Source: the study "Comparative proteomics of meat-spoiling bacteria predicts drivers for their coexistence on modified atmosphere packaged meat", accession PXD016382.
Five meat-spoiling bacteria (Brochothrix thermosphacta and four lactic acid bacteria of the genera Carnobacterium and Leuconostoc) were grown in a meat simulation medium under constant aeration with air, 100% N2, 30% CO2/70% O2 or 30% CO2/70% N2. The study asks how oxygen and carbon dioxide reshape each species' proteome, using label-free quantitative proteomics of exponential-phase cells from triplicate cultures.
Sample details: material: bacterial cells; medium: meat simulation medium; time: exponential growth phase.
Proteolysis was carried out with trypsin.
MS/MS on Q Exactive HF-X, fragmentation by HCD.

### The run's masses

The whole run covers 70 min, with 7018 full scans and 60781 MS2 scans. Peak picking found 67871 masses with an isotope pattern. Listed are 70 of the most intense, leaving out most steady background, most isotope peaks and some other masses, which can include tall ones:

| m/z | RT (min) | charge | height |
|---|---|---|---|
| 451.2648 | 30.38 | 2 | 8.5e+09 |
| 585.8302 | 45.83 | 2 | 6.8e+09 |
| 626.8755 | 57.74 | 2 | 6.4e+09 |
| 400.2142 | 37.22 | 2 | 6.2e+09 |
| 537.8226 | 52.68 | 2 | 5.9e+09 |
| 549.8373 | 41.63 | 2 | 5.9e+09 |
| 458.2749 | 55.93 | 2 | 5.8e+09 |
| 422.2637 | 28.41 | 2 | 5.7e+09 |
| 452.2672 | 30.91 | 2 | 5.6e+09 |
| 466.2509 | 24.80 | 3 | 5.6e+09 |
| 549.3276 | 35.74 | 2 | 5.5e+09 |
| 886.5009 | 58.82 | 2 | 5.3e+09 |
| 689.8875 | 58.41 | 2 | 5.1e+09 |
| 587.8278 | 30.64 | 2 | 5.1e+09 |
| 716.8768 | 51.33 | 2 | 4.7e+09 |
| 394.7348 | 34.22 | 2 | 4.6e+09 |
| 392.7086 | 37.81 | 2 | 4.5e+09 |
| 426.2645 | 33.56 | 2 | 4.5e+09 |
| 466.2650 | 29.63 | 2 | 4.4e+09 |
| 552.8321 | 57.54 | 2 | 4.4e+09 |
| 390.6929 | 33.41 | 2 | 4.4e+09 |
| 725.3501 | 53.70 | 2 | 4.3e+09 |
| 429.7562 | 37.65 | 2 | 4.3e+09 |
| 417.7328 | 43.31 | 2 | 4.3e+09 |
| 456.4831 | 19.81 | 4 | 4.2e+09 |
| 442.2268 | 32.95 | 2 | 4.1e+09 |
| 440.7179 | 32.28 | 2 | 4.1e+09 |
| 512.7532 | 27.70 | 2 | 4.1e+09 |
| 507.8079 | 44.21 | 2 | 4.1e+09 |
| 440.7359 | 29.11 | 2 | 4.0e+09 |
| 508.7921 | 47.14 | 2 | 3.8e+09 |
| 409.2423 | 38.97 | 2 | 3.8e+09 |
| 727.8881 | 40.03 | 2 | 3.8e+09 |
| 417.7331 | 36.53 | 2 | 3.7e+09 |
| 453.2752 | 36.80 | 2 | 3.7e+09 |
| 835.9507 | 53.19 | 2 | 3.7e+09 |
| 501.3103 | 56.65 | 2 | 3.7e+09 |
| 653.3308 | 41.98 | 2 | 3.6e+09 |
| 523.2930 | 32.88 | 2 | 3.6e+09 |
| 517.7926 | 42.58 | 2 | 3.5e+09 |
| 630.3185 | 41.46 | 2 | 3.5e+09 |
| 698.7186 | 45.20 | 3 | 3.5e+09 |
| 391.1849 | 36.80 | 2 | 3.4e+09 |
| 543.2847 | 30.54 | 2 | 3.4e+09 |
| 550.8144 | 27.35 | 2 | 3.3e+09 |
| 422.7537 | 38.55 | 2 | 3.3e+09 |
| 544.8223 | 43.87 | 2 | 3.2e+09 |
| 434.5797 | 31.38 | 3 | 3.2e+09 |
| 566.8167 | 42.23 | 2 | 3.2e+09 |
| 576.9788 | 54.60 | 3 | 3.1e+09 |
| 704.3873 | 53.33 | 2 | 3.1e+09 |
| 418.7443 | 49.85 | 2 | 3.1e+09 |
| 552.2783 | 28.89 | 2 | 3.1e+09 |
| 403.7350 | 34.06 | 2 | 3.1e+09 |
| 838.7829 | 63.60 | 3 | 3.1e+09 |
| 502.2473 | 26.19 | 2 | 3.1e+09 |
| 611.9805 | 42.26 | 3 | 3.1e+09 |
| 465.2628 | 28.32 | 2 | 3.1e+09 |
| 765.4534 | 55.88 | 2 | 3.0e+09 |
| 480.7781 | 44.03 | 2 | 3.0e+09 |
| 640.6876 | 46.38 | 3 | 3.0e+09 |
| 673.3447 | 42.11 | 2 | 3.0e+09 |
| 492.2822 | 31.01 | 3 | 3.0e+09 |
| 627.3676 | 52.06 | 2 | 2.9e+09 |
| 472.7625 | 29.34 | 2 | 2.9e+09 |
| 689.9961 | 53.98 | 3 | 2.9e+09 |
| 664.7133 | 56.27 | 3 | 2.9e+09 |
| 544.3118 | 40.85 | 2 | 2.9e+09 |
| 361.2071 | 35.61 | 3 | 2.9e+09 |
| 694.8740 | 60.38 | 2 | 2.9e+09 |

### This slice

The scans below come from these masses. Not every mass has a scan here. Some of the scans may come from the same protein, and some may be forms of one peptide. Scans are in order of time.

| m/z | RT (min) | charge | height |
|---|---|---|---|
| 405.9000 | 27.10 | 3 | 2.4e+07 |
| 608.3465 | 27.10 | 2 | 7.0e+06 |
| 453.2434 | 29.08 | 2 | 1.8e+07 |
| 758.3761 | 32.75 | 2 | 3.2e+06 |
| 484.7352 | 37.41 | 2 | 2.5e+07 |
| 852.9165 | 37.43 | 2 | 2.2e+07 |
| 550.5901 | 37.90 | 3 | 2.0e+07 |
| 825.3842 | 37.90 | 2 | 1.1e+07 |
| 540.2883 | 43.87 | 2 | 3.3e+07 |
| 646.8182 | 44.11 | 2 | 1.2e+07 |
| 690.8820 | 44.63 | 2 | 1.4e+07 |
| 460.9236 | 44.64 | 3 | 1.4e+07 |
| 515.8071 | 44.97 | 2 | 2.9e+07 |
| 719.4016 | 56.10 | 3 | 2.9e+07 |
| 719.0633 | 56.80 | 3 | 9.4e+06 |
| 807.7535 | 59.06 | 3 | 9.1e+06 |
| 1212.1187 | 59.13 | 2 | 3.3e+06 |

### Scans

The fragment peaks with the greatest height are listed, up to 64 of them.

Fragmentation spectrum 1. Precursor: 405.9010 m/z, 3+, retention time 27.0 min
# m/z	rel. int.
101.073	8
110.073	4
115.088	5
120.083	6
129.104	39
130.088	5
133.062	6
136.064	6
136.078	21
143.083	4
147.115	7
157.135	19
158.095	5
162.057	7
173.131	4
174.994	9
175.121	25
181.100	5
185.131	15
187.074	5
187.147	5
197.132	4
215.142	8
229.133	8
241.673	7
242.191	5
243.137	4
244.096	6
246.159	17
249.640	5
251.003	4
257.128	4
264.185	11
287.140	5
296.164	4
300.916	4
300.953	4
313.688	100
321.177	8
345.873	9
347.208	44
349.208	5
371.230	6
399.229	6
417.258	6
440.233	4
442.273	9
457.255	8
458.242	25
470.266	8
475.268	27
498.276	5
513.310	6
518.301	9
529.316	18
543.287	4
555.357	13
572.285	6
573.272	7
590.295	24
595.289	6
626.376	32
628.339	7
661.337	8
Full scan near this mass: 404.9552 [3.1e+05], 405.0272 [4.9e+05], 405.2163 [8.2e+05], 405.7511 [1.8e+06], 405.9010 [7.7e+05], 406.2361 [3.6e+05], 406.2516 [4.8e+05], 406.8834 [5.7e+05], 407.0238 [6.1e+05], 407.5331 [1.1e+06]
Likeliest peptide: IKELAADQTAR
Probability correct: 0.98
Alternative assignments: none close
Source protein: Lipoprotein (KII88_09385, A0AB35G169)
Explained peaks: {"101.073": "Q immonium", "158.095": "y1-NH3", "175.121": "y1", "229.133": "y2-NH3", "242.191": "b2", "246.159": "y2", "287.140": "y5-NH3²⁺", "347.208": "y3", "371.230": "b3", "442.273": "int. KELA", "457.255": "y4-H2O", "458.242": "y4-NH3", "475.268": "y4", "543.287": "y10-NH3²⁺", "555.357": "b5", "572.285": "y5-H2O", "573.272": "y5-NH3", "590.295": "y5", "661.337": "y6"}

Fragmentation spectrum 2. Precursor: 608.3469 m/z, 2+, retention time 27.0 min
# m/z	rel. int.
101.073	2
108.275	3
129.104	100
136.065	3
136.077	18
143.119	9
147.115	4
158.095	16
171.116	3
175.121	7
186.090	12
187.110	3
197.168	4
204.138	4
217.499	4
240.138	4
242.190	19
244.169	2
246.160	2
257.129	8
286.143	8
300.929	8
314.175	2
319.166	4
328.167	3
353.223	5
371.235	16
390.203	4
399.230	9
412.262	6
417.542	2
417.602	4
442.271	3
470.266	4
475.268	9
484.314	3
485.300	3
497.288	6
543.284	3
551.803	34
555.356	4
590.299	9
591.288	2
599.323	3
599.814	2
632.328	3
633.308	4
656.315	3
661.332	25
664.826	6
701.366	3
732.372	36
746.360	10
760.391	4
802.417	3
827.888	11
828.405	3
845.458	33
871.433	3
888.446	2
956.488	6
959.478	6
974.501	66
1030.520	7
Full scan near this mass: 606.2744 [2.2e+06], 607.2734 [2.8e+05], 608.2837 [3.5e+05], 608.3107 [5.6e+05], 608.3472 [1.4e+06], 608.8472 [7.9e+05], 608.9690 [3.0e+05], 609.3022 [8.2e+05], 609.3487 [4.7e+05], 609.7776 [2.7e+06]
Same neutral mass as scan 1, in a different charge state and at about the same time. Recurring here: that scan's b2, b3, b5, y1, y2, y4, y5 and y6.
Likeliest peptide: IKELAADQTAR
Probability correct: 0.99
Alternative assignments: none close
Source protein: Lipoprotein (KII88_09385, A0AB35G169)
Explained peaks: {"101.073": "Q immonium", "158.095": "y1-NH3", "175.121": "y1", "242.190": "b2", "246.160": "y2", "314.175": "int. ELA", "353.223": "b3-H2O", "371.235": "b3", "442.271": "int. KELA", "475.268": "y4", "484.314": "b4", "543.284": "y10-NH3²⁺", "551.803": "y10²⁺", "555.356": "b5", "590.299": "y5", "661.332": "y6", "732.372": "y7", "845.458": "y8", "956.488": "y9-H2O", "974.501": "y9"}

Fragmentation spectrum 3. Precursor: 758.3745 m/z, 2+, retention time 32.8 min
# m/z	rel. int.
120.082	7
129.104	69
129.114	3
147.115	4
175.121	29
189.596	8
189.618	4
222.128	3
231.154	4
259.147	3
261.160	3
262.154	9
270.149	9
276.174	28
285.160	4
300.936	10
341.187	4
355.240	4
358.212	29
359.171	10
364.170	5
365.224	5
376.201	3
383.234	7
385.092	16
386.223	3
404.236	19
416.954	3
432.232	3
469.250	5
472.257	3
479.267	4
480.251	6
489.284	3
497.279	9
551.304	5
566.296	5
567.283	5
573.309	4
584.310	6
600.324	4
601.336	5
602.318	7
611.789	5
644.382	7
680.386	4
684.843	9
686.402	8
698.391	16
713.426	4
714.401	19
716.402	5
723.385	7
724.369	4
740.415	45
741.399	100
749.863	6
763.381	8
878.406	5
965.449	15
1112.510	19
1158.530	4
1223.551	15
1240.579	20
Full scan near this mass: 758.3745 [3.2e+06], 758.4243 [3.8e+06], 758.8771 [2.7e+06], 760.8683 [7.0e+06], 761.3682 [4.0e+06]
Likeliest peptide: FKQFSDYNQPNK
Probability correct: 0.99
Alternative assignments: none close
Source protein: Lipoprotein (KII88_09385, A0AB35G169)
Explained peaks: {"120.082": "F immonium", "129.104": "y1-H2O", "147.115": "y1", "259.147": "b2-NH3", "261.160": "y2", "276.174": "b2", "341.187": "y3-NH3", "358.212": "y3", "386.223": "b3-H2O", "404.236": "b3", "469.250": "y4-NH3", "551.304": "b4", "600.324": "y5", "611.789": "y10-H2O²⁺", "684.843": "y11²⁺", "749.863": "parent-NH3²⁺", "763.381": "y6", "878.406": "y7", "965.449": "y8", "1112.510": "y9", "1158.530": "b9", "1223.551": "y10-NH3", "1240.579": "y10"}

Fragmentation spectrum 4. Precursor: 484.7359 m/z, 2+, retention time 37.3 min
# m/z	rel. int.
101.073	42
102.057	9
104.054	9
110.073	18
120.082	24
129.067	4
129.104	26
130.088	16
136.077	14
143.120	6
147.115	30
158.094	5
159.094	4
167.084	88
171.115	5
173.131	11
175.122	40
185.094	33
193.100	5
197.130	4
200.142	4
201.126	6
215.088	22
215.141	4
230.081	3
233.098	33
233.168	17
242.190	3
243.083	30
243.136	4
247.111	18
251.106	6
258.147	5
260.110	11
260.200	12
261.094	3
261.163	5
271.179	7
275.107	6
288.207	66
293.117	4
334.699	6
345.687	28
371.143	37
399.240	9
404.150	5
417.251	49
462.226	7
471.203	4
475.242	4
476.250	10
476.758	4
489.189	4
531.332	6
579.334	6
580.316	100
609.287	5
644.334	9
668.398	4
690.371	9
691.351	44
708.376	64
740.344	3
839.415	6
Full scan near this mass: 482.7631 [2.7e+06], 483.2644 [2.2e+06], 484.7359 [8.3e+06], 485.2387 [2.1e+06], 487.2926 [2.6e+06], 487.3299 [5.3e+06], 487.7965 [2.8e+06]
Likeliest peptide: EMQYELR
Probability correct: 0.99
Alternative assignments: none close
Source protein: ABC-type quaternary amine transporter (KII88_06625, A0AB35G0B2)
Explained peaks: {"101.073": "Q immonium", "102.057": "a1", "104.054": "M immonium", "136.077": "Y immonium", "158.094": "y1-NH3", "175.122": "y1", "215.141": "int. EL-CO", "233.098": "a2", "243.083": "b2-H2O", "243.136": "int. EL", "260.110": "int. MQ", "261.094": "b2", "271.179": "y2-NH3", "275.107": "int. YE-H2O", "288.207": "y2", "293.117": "int. YE", "345.687": "y5-H2O²⁺", "371.143": "b3-H2O", "399.240": "y3-H2O", "417.251": "y3", "580.316": "y4", "690.371": "y5-H2O", "691.351": "y5-NH3", "708.376": "y5", "839.415": "y6"}

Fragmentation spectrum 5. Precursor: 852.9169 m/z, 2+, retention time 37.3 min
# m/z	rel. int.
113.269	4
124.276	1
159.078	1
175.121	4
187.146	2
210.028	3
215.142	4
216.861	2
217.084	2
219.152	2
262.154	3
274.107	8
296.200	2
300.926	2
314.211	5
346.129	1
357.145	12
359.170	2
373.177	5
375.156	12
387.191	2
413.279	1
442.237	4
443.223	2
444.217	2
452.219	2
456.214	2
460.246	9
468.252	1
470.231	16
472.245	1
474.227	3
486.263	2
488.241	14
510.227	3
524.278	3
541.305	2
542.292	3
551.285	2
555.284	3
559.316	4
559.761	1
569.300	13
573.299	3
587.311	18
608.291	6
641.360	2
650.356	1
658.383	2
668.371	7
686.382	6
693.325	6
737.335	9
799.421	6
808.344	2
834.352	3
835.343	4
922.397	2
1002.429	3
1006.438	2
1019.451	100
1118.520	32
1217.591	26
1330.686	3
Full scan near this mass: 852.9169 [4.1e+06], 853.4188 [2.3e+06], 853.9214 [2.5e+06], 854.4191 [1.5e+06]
Likeliest peptide: TGDTIVVPNDTSNESR
Probability correct: 0.99
Alternative assignments: none close
Source protein: Lipoprotein (KII88_09385, A0AB35G169)
Explained peaks: {"159.078": "b2", "175.121": "y1", "187.146": "int. TI-CO", "215.142": "int. TI", "217.084": "int. DT", "262.154": "y2", "274.107": "b3", "296.200": "int. VVP", "314.211": "int. TIV", "357.145": "b4-H2O", "375.156": "b4", "387.191": "int. GDTI", "413.279": "int. TIVV", "460.246": "a5", "470.231": "b5-H2O", "488.241": "b5", "510.227": "y9²⁺", "559.316": "a6", "559.761": "y10²⁺", "569.300": "b6-H2O", "587.311": "b6", "658.383": "a7", "668.371": "b7-H2O", "686.382": "b7", "693.325": "y6", "922.397": "y8", "1002.429": "y9-NH3", "1019.451": "y9", "1118.520": "y10", "1217.591": "y11", "1330.686": "y12"}

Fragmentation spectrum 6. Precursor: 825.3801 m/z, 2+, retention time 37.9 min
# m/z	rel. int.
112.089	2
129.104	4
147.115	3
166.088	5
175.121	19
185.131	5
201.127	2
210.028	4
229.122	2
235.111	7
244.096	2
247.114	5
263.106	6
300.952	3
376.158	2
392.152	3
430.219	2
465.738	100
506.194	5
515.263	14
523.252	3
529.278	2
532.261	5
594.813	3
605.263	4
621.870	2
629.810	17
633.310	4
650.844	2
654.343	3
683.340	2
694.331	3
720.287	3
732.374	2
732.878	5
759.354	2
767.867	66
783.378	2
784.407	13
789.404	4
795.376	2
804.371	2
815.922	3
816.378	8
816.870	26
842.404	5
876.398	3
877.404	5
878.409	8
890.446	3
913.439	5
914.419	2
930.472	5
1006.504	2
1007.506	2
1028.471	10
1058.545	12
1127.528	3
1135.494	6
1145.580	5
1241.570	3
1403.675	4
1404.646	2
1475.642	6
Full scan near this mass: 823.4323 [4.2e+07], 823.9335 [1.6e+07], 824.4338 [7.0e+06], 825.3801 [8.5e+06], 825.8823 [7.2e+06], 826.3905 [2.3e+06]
Likeliest peptide: DFENVDAGMRPNER
Probability correct: 0.99
Alternative assignments: none close
Source protein: ABC-type quaternary amine transporter (KII88_06625, A0AB35G0B2)
Explained peaks: {"112.089": "R-NH3 immonium", "175.121": "y1", "235.111": "a2", "244.096": "int. EN", "263.106": "b2", "392.152": "b3", "430.219": "y7²⁺", "465.738": "y8²⁺", "506.194": "b4", "515.263": "y4", "523.252": "y9²⁺", "605.263": "b5", "629.810": "y11²⁺", "654.343": "y5-NH3", "694.331": "y12²⁺", "720.287": "b6", "759.354": "y13-NH3²⁺", "767.867": "y13²⁺", "816.378": "parent-H2O²⁺", "816.870": "parent-NH3²⁺", "842.404": "y7-NH3", "913.439": "y8-NH3", "930.472": "y8", "1028.471": "y9-NH3", "1135.494": "b10", "1475.642": "b13"}
Probable second peptide in the scan: VM(ox)EESPATGVTPEMR, charge 2, m/z 825.39; its peaks: b2 247.114, b3 376.158, y4 532.261, y5 633.310, y7 789.404, y8 890.446, y10 1058.545, y11 1145.580

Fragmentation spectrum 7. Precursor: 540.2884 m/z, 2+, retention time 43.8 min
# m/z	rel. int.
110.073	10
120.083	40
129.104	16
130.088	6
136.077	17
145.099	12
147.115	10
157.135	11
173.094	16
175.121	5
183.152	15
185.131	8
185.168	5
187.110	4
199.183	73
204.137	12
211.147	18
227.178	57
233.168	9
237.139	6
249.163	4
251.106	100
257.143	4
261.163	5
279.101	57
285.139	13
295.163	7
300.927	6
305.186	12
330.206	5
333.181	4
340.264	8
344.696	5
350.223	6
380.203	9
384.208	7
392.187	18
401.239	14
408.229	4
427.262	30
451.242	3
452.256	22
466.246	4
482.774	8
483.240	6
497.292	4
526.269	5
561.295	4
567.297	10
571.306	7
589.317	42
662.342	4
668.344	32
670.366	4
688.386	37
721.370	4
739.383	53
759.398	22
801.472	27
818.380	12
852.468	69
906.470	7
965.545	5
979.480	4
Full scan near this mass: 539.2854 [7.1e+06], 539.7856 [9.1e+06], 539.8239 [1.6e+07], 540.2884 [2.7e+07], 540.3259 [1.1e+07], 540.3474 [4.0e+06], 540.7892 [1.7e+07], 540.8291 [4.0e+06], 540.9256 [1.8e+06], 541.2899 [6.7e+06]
Likeliest peptide: DYLVHFTGK
Probability correct: 0.99
Alternative assignments: none close
Source protein: ABC-type quaternary amine transporter (KII88_06625, A0AB35G0B2)
Explained peaks: {"110.073": "H immonium", "120.083": "F immonium", "129.104": "y1-H2O", "130.088": "y1-NH3", "136.077": "Y immonium", "147.115": "y1", "187.110": "y2-NH3", "204.137": "y2", "237.139": "int. VH", "251.106": "a2", "257.143": "int. HF-CO", "279.101": "b2", "285.139": "int. HF", "295.163": "y5²⁺", "305.186": "y3", "344.696": "y6²⁺", "350.223": "int. LVH", "384.208": "int. VHF", "392.187": "b3", "401.239": "y7²⁺", "452.256": "y4", "482.774": "y8²⁺", "497.292": "int. LVHF", "571.306": "y5-H2O", "589.317": "y5", "688.386": "y6", "801.472": "y7"}

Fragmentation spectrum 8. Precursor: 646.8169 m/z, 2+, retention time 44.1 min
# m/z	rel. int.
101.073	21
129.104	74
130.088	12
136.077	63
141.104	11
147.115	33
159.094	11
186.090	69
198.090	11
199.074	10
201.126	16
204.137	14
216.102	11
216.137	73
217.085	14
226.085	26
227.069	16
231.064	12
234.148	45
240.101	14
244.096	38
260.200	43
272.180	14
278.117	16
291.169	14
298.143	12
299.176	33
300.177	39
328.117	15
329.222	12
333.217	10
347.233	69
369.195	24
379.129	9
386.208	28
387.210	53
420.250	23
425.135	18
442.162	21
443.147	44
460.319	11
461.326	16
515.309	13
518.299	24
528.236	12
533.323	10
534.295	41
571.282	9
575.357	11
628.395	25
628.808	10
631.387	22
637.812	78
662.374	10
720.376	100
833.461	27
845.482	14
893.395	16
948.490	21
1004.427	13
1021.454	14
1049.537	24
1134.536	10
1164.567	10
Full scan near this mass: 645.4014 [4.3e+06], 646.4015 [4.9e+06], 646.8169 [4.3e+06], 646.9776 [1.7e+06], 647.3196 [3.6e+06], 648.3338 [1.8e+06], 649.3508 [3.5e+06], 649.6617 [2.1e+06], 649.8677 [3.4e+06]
Likeliest peptide: QDTDIWNSVSK
Probability correct: 0.99
Alternative assignments: none close
Source protein: Lipoprotein (KII88_09385, A0AB35G169)
Explained peaks: {"101.073": "a1", "129.104": "y1-H2O", "130.088": "y1-NH3", "147.115": "y1", "159.094": "W immonium", "199.074": "int. DT-H2O", "216.102": "a2", "216.137": "y2-H2O", "217.085": "int. DT", "226.085": "b2-H2O", "227.069": "b2-NH3", "234.148": "y2", "244.096": "b2", "272.180": "int. IW-CO", "300.177": "int. IW", "328.117": "b3-NH3", "333.217": "y3", "420.250": "y4", "442.162": "b4-H2O", "443.147": "b4-NH3", "534.295": "y5", "637.812": "parent-H2O²⁺", "720.376": "y6", "833.461": "y7", "948.490": "y8", "1049.537": "y9", "1164.567": "y10"}

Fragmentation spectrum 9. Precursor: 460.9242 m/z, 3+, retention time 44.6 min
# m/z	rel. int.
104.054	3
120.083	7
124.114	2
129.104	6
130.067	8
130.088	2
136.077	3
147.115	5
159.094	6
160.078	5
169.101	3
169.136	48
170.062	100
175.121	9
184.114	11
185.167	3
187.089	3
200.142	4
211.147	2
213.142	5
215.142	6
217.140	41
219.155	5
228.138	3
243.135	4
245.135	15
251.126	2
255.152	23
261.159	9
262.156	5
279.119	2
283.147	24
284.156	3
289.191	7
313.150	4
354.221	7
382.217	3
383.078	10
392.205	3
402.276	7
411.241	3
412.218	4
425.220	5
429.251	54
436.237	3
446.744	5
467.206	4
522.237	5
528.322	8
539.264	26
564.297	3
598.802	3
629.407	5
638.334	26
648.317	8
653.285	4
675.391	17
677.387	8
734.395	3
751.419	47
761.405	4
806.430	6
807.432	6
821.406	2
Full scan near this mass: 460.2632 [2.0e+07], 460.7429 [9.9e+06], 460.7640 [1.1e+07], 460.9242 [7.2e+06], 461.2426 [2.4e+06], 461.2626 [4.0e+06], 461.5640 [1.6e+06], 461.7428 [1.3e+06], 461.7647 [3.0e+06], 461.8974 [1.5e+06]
Likeliest peptide: NSHQWVNIIAAK
Probability correct: 0.90
Alternative assignments: none close
Source protein: Lipoprotein (KII88_09385, A0AB35G169)
Explained peaks: {"129.104": "y1-H2O", "130.088": "y1-NH3", "147.115": "y1", "159.094": "W immonium", "200.142": "y2-H2O", "289.191": "y3", "402.276": "y4", "467.206": "b4", "629.407": "y6", "653.285": "b5"}

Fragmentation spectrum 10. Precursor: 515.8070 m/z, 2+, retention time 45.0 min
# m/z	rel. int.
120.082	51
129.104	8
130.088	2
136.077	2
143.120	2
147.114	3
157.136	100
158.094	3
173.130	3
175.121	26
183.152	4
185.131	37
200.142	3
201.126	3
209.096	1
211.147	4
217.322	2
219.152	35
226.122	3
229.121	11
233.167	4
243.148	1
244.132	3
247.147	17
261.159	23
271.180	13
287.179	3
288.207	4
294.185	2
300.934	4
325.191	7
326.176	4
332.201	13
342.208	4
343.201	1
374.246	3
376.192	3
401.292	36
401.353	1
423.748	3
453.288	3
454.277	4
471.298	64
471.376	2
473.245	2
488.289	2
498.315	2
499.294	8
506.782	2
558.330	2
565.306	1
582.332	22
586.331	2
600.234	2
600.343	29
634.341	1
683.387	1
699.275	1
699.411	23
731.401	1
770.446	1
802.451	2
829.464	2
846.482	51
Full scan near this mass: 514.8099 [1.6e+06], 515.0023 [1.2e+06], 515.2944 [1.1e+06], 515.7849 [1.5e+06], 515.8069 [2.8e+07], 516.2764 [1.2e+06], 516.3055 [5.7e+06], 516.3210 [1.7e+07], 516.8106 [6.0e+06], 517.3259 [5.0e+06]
Likeliest peptide: AIFVEPINK
Probability correct: 0.99
Alternative assignments: none close
Source protein: Lipoprotein (KII88_09385, A0AB35G169)
Explained peaks: {"120.082": "F immonium", "129.104": "y1-H2O", "130.088": "y1-NH3", "147.114": "y1", "157.136": "a2", "183.152": "int. PI-CO", "185.131": "b2", "201.126": "int. VE-CO", "211.147": "int. PI", "219.152": "int. FV-CO", "229.121": "int. VE", "243.148": "y2-H2O", "244.132": "y2-NH3", "247.147": "int. FV", "261.159": "y2", "325.191": "int. PIN", "326.176": "int. VEP", "332.201": "b3", "374.246": "y3", "376.192": "int. FVE", "423.748": "y7²⁺", "453.288": "y4-H2O", "471.298": "y4", "473.245": "int. FVEP", "582.332": "y5-H2O", "600.343": "y5", "699.411": "y6", "846.482": "y7"}

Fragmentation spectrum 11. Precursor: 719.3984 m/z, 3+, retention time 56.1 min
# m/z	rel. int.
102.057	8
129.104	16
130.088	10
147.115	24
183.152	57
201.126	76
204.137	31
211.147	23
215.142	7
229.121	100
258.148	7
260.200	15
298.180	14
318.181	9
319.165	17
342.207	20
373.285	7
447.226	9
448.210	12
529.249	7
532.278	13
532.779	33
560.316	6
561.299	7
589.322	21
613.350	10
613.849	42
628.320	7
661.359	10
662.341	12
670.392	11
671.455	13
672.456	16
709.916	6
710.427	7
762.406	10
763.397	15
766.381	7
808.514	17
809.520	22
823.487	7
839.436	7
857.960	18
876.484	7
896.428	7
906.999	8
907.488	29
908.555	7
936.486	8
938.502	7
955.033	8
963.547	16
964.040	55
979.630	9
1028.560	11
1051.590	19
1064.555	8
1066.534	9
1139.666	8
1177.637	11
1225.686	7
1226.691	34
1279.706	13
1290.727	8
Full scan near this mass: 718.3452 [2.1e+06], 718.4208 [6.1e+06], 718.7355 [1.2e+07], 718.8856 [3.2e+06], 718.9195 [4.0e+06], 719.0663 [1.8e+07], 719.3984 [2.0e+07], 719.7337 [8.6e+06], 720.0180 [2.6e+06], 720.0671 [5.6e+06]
Likeliest peptide: VEIVLRPEDLDLTTIEN(deam)GK with an M+1 precursor
Probability correct: 0.90
Alternative assignments: none close
Source protein: ABC-type quaternary amine transporter (KII88_06625, A0AB35G0B2)
Explained peaks: {"102.057": "E immonium", "129.104": "y1-H2O", "130.088": "y1-NH3", "147.115": "y1", "201.126": "a2", "204.137": "y2", "215.142": "int. LT", "229.121": "b2", "319.165": "y3", "342.207": "b3", "448.210": "y4", "561.299": "y5", "662.341": "y6", "763.397": "y7", "857.960": "y15²⁺", "876.484": "y8", "907.488": "y16²⁺", "955.033": "y17-H2O²⁺", "964.040": "y17²⁺", "1028.560": "y18²⁺", "1051.590": "b9", "1279.706": "b11"}

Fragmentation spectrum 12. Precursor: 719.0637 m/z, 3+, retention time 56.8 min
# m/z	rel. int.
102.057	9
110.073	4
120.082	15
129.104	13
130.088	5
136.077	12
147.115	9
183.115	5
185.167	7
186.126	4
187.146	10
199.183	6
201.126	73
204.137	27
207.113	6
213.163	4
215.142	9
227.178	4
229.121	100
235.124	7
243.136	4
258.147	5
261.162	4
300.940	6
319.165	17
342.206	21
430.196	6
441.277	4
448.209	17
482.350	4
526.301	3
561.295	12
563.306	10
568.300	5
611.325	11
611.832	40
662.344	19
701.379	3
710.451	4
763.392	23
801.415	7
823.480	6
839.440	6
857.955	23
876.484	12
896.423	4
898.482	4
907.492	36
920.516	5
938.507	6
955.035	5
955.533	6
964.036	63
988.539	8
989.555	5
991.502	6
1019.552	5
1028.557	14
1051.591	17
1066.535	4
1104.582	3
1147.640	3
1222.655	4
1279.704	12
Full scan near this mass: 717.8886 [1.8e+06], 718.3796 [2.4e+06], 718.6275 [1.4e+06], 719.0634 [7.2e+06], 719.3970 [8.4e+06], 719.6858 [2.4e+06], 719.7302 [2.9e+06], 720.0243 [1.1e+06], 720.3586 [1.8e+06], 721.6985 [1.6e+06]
Likeliest peptide: VEIVLRPEDLDLTTIEN(deam)GK
Probability correct: 0.99
Alternative assignments: none close
Source protein: ABC-type quaternary amine transporter (KII88_06625, A0AB35G0B2)
Explained peaks: {"102.057": "E immonium", "129.104": "y1-H2O", "130.088": "y1-NH3", "147.115": "y1", "185.167": "int. IV-CO", "186.126": "y2-H2O", "187.146": "int. LT-CO", "201.126": "a2", "204.137": "y2", "213.163": "int. IV", "215.142": "int. LT", "229.121": "b2", "243.136": "int. EI", "319.165": "y3", "342.206": "b3", "430.196": "y4-H2O", "441.277": "b4", "448.209": "y4", "482.350": "int. IVLR", "526.301": "b9²⁺", "561.295": "y5", "662.344": "y6", "763.392": "y7", "801.415": "y14²⁺", "857.955": "y15²⁺", "876.484": "y8", "898.482": "y16-H2O²⁺", "907.492": "y16²⁺", "955.035": "y17-H2O²⁺", "955.533": "y17-H2O²⁺ 13C", "964.036": "y17²⁺", "991.502": "y9", "1019.552": "y18-H2O²⁺", "1028.557": "y18²⁺", "1051.591": "b9", "1104.582": "y10", "1147.640": "b10-NH3", "1279.704": "b11"}

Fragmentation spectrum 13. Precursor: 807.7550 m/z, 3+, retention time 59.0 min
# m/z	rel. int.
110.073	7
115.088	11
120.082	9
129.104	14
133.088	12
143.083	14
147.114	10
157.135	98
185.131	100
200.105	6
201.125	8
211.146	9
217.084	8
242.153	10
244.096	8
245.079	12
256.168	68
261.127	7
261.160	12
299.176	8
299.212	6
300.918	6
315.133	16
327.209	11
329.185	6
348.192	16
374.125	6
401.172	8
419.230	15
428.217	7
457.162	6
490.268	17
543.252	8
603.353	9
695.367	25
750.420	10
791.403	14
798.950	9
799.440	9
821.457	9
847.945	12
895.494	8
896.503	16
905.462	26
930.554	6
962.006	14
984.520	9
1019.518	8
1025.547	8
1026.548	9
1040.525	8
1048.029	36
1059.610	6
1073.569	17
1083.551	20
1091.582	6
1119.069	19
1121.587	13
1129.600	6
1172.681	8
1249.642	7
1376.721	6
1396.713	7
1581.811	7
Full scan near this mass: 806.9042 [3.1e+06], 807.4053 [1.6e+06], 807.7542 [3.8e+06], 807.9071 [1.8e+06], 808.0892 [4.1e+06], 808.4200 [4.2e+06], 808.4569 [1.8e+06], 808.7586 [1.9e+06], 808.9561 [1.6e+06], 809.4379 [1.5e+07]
Likeliest peptide: ALAAGDIDINAFQHYAFLAASNK
Probability correct: 0.99
Alternative assignments: none close
Source protein: Lipoprotein (KII88_09385, A0AB35G169)
Explained peaks: {"110.073": "H immonium", "115.088": "int. AA-CO", "120.082": "F immonium", "129.104": "y1-H2O", "143.083": "int. AA", "147.114": "y1", "157.135": "a2", "185.131": "b2", "200.105": "int. AAG", "244.096": "int. AGD", "256.168": "b3", "261.160": "y2", "299.176": "int. INA", "299.212": "a4", "315.133": "int. AAGD", "327.209": "b4", "348.192": "y3", "401.172": "int. GDID", "419.230": "y4", "490.268": "y5", "603.353": "y6", "750.420": "y7", "791.403": "y14²⁺", "821.457": "y8", "847.945": "y15²⁺", "905.462": "y16²⁺", "962.006": "y17²⁺", "984.520": "y9", "1019.518": "y18²⁺", "1025.547": "b11", "1026.548": "b11 13C", "1048.029": "y19²⁺", "1083.551": "y20²⁺", "1119.069": "y21²⁺", "1121.587": "y10", "1249.642": "y11", "1396.713": "y12", "1581.811": "y14"}

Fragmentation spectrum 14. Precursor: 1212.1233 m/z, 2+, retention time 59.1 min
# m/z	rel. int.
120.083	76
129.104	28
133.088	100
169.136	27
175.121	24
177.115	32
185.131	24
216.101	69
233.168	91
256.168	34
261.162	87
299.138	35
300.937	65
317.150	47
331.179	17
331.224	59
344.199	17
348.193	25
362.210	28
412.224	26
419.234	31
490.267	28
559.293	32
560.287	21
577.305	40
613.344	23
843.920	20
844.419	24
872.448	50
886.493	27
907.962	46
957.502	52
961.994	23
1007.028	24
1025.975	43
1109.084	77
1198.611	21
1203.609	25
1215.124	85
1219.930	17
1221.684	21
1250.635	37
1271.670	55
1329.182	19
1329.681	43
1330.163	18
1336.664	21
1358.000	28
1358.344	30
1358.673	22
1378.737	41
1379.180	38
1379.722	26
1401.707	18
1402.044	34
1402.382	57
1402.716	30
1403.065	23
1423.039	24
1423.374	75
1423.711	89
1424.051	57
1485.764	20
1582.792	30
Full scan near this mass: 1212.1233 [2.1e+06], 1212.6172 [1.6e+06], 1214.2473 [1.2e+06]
Likeliest peptide: ALAAGDIDINAFQ(deam)HYAFLAASNK with an M+1 precursor
Probability correct: 0.35
Alternative assignments: none close
Source protein: Lipoprotein (KII88_09385, A0AB35G169), if the peptide is right
Explained peaks: {"120.083": "F immonium", "129.104": "y1-H2O", "185.131": "b2", "256.168": "b3", "261.162": "y2", "348.193": "y3", "419.234": "y4", "490.267": "y5", "1250.635": "y11", "1582.792": "y14"}

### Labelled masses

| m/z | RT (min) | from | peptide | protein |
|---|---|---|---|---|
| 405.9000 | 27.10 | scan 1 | IKELAADQTAR | Lipoprotein (A0AB35G169) |
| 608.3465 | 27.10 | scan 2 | IKELAADQTAR | Lipoprotein (A0AB35G169) |
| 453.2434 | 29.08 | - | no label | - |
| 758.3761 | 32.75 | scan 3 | FKQFSDYNQPNK | Lipoprotein (A0AB35G169) |
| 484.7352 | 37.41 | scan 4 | EMQYELR | ABC-type quaternary amine transporter (A0AB35G0B2) |
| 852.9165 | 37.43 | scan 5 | TGDTIVVPNDTSNESR | Lipoprotein (A0AB35G169) |
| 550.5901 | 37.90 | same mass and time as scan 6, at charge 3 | DFENVDAGMRPNER | ABC-type quaternary amine transporter (A0AB35G0B2) |
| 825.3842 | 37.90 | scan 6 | DFENVDAGMRPNER | ABC-type quaternary amine transporter (A0AB35G0B2) |
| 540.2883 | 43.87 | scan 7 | DYLVHFTGK | ABC-type quaternary amine transporter (A0AB35G0B2) |
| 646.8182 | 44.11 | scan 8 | QDTDIWNSVSK | Lipoprotein (A0AB35G169) |
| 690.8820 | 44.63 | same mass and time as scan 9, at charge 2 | NSHQWVNIIAAK | Lipoprotein (A0AB35G169) |
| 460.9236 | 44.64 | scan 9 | NSHQWVNIIAAK | Lipoprotein (A0AB35G169) |
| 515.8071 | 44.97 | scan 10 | AIFVEPINK | Lipoprotein (A0AB35G169) |
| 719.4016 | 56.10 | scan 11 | VEIVLRPEDLDLTTIEN(deam)GK with an M+1 precursor | ABC-type quaternary amine transporter (A0AB35G0B2) |
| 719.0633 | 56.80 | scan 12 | VEIVLRPEDLDLTTIEN(deam)GK | ABC-type quaternary amine transporter (A0AB35G0B2) |
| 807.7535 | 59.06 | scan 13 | ALAAGDIDINAFQHYAFLAASNK | Lipoprotein (A0AB35G169) |
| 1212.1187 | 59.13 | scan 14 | ALAAGDIDINAFQ(deam)HYAFLAASNK with an M+1 precursor (only a guess) | Lipoprotein (A0AB35G169), if the peptide is right |

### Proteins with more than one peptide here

- Scans 1, 2, 3, 5, 8, 9, 10 and 13: 7 peptides of Lipoprotein (KII88_09385, A0AB35G169). These scans cover residues 48-58, 70-104, 136-151, 185-195 and 220-240 of its 283 residues. Scan 14 may belong here too.
- Scans 4, 6, 7, 11 and 12: 4 peptides of ABC-type quaternary amine transporter (KII88_06625, A0AB35G0B2). These scans cover residues 176-182 and 252-293 of its 370 residues.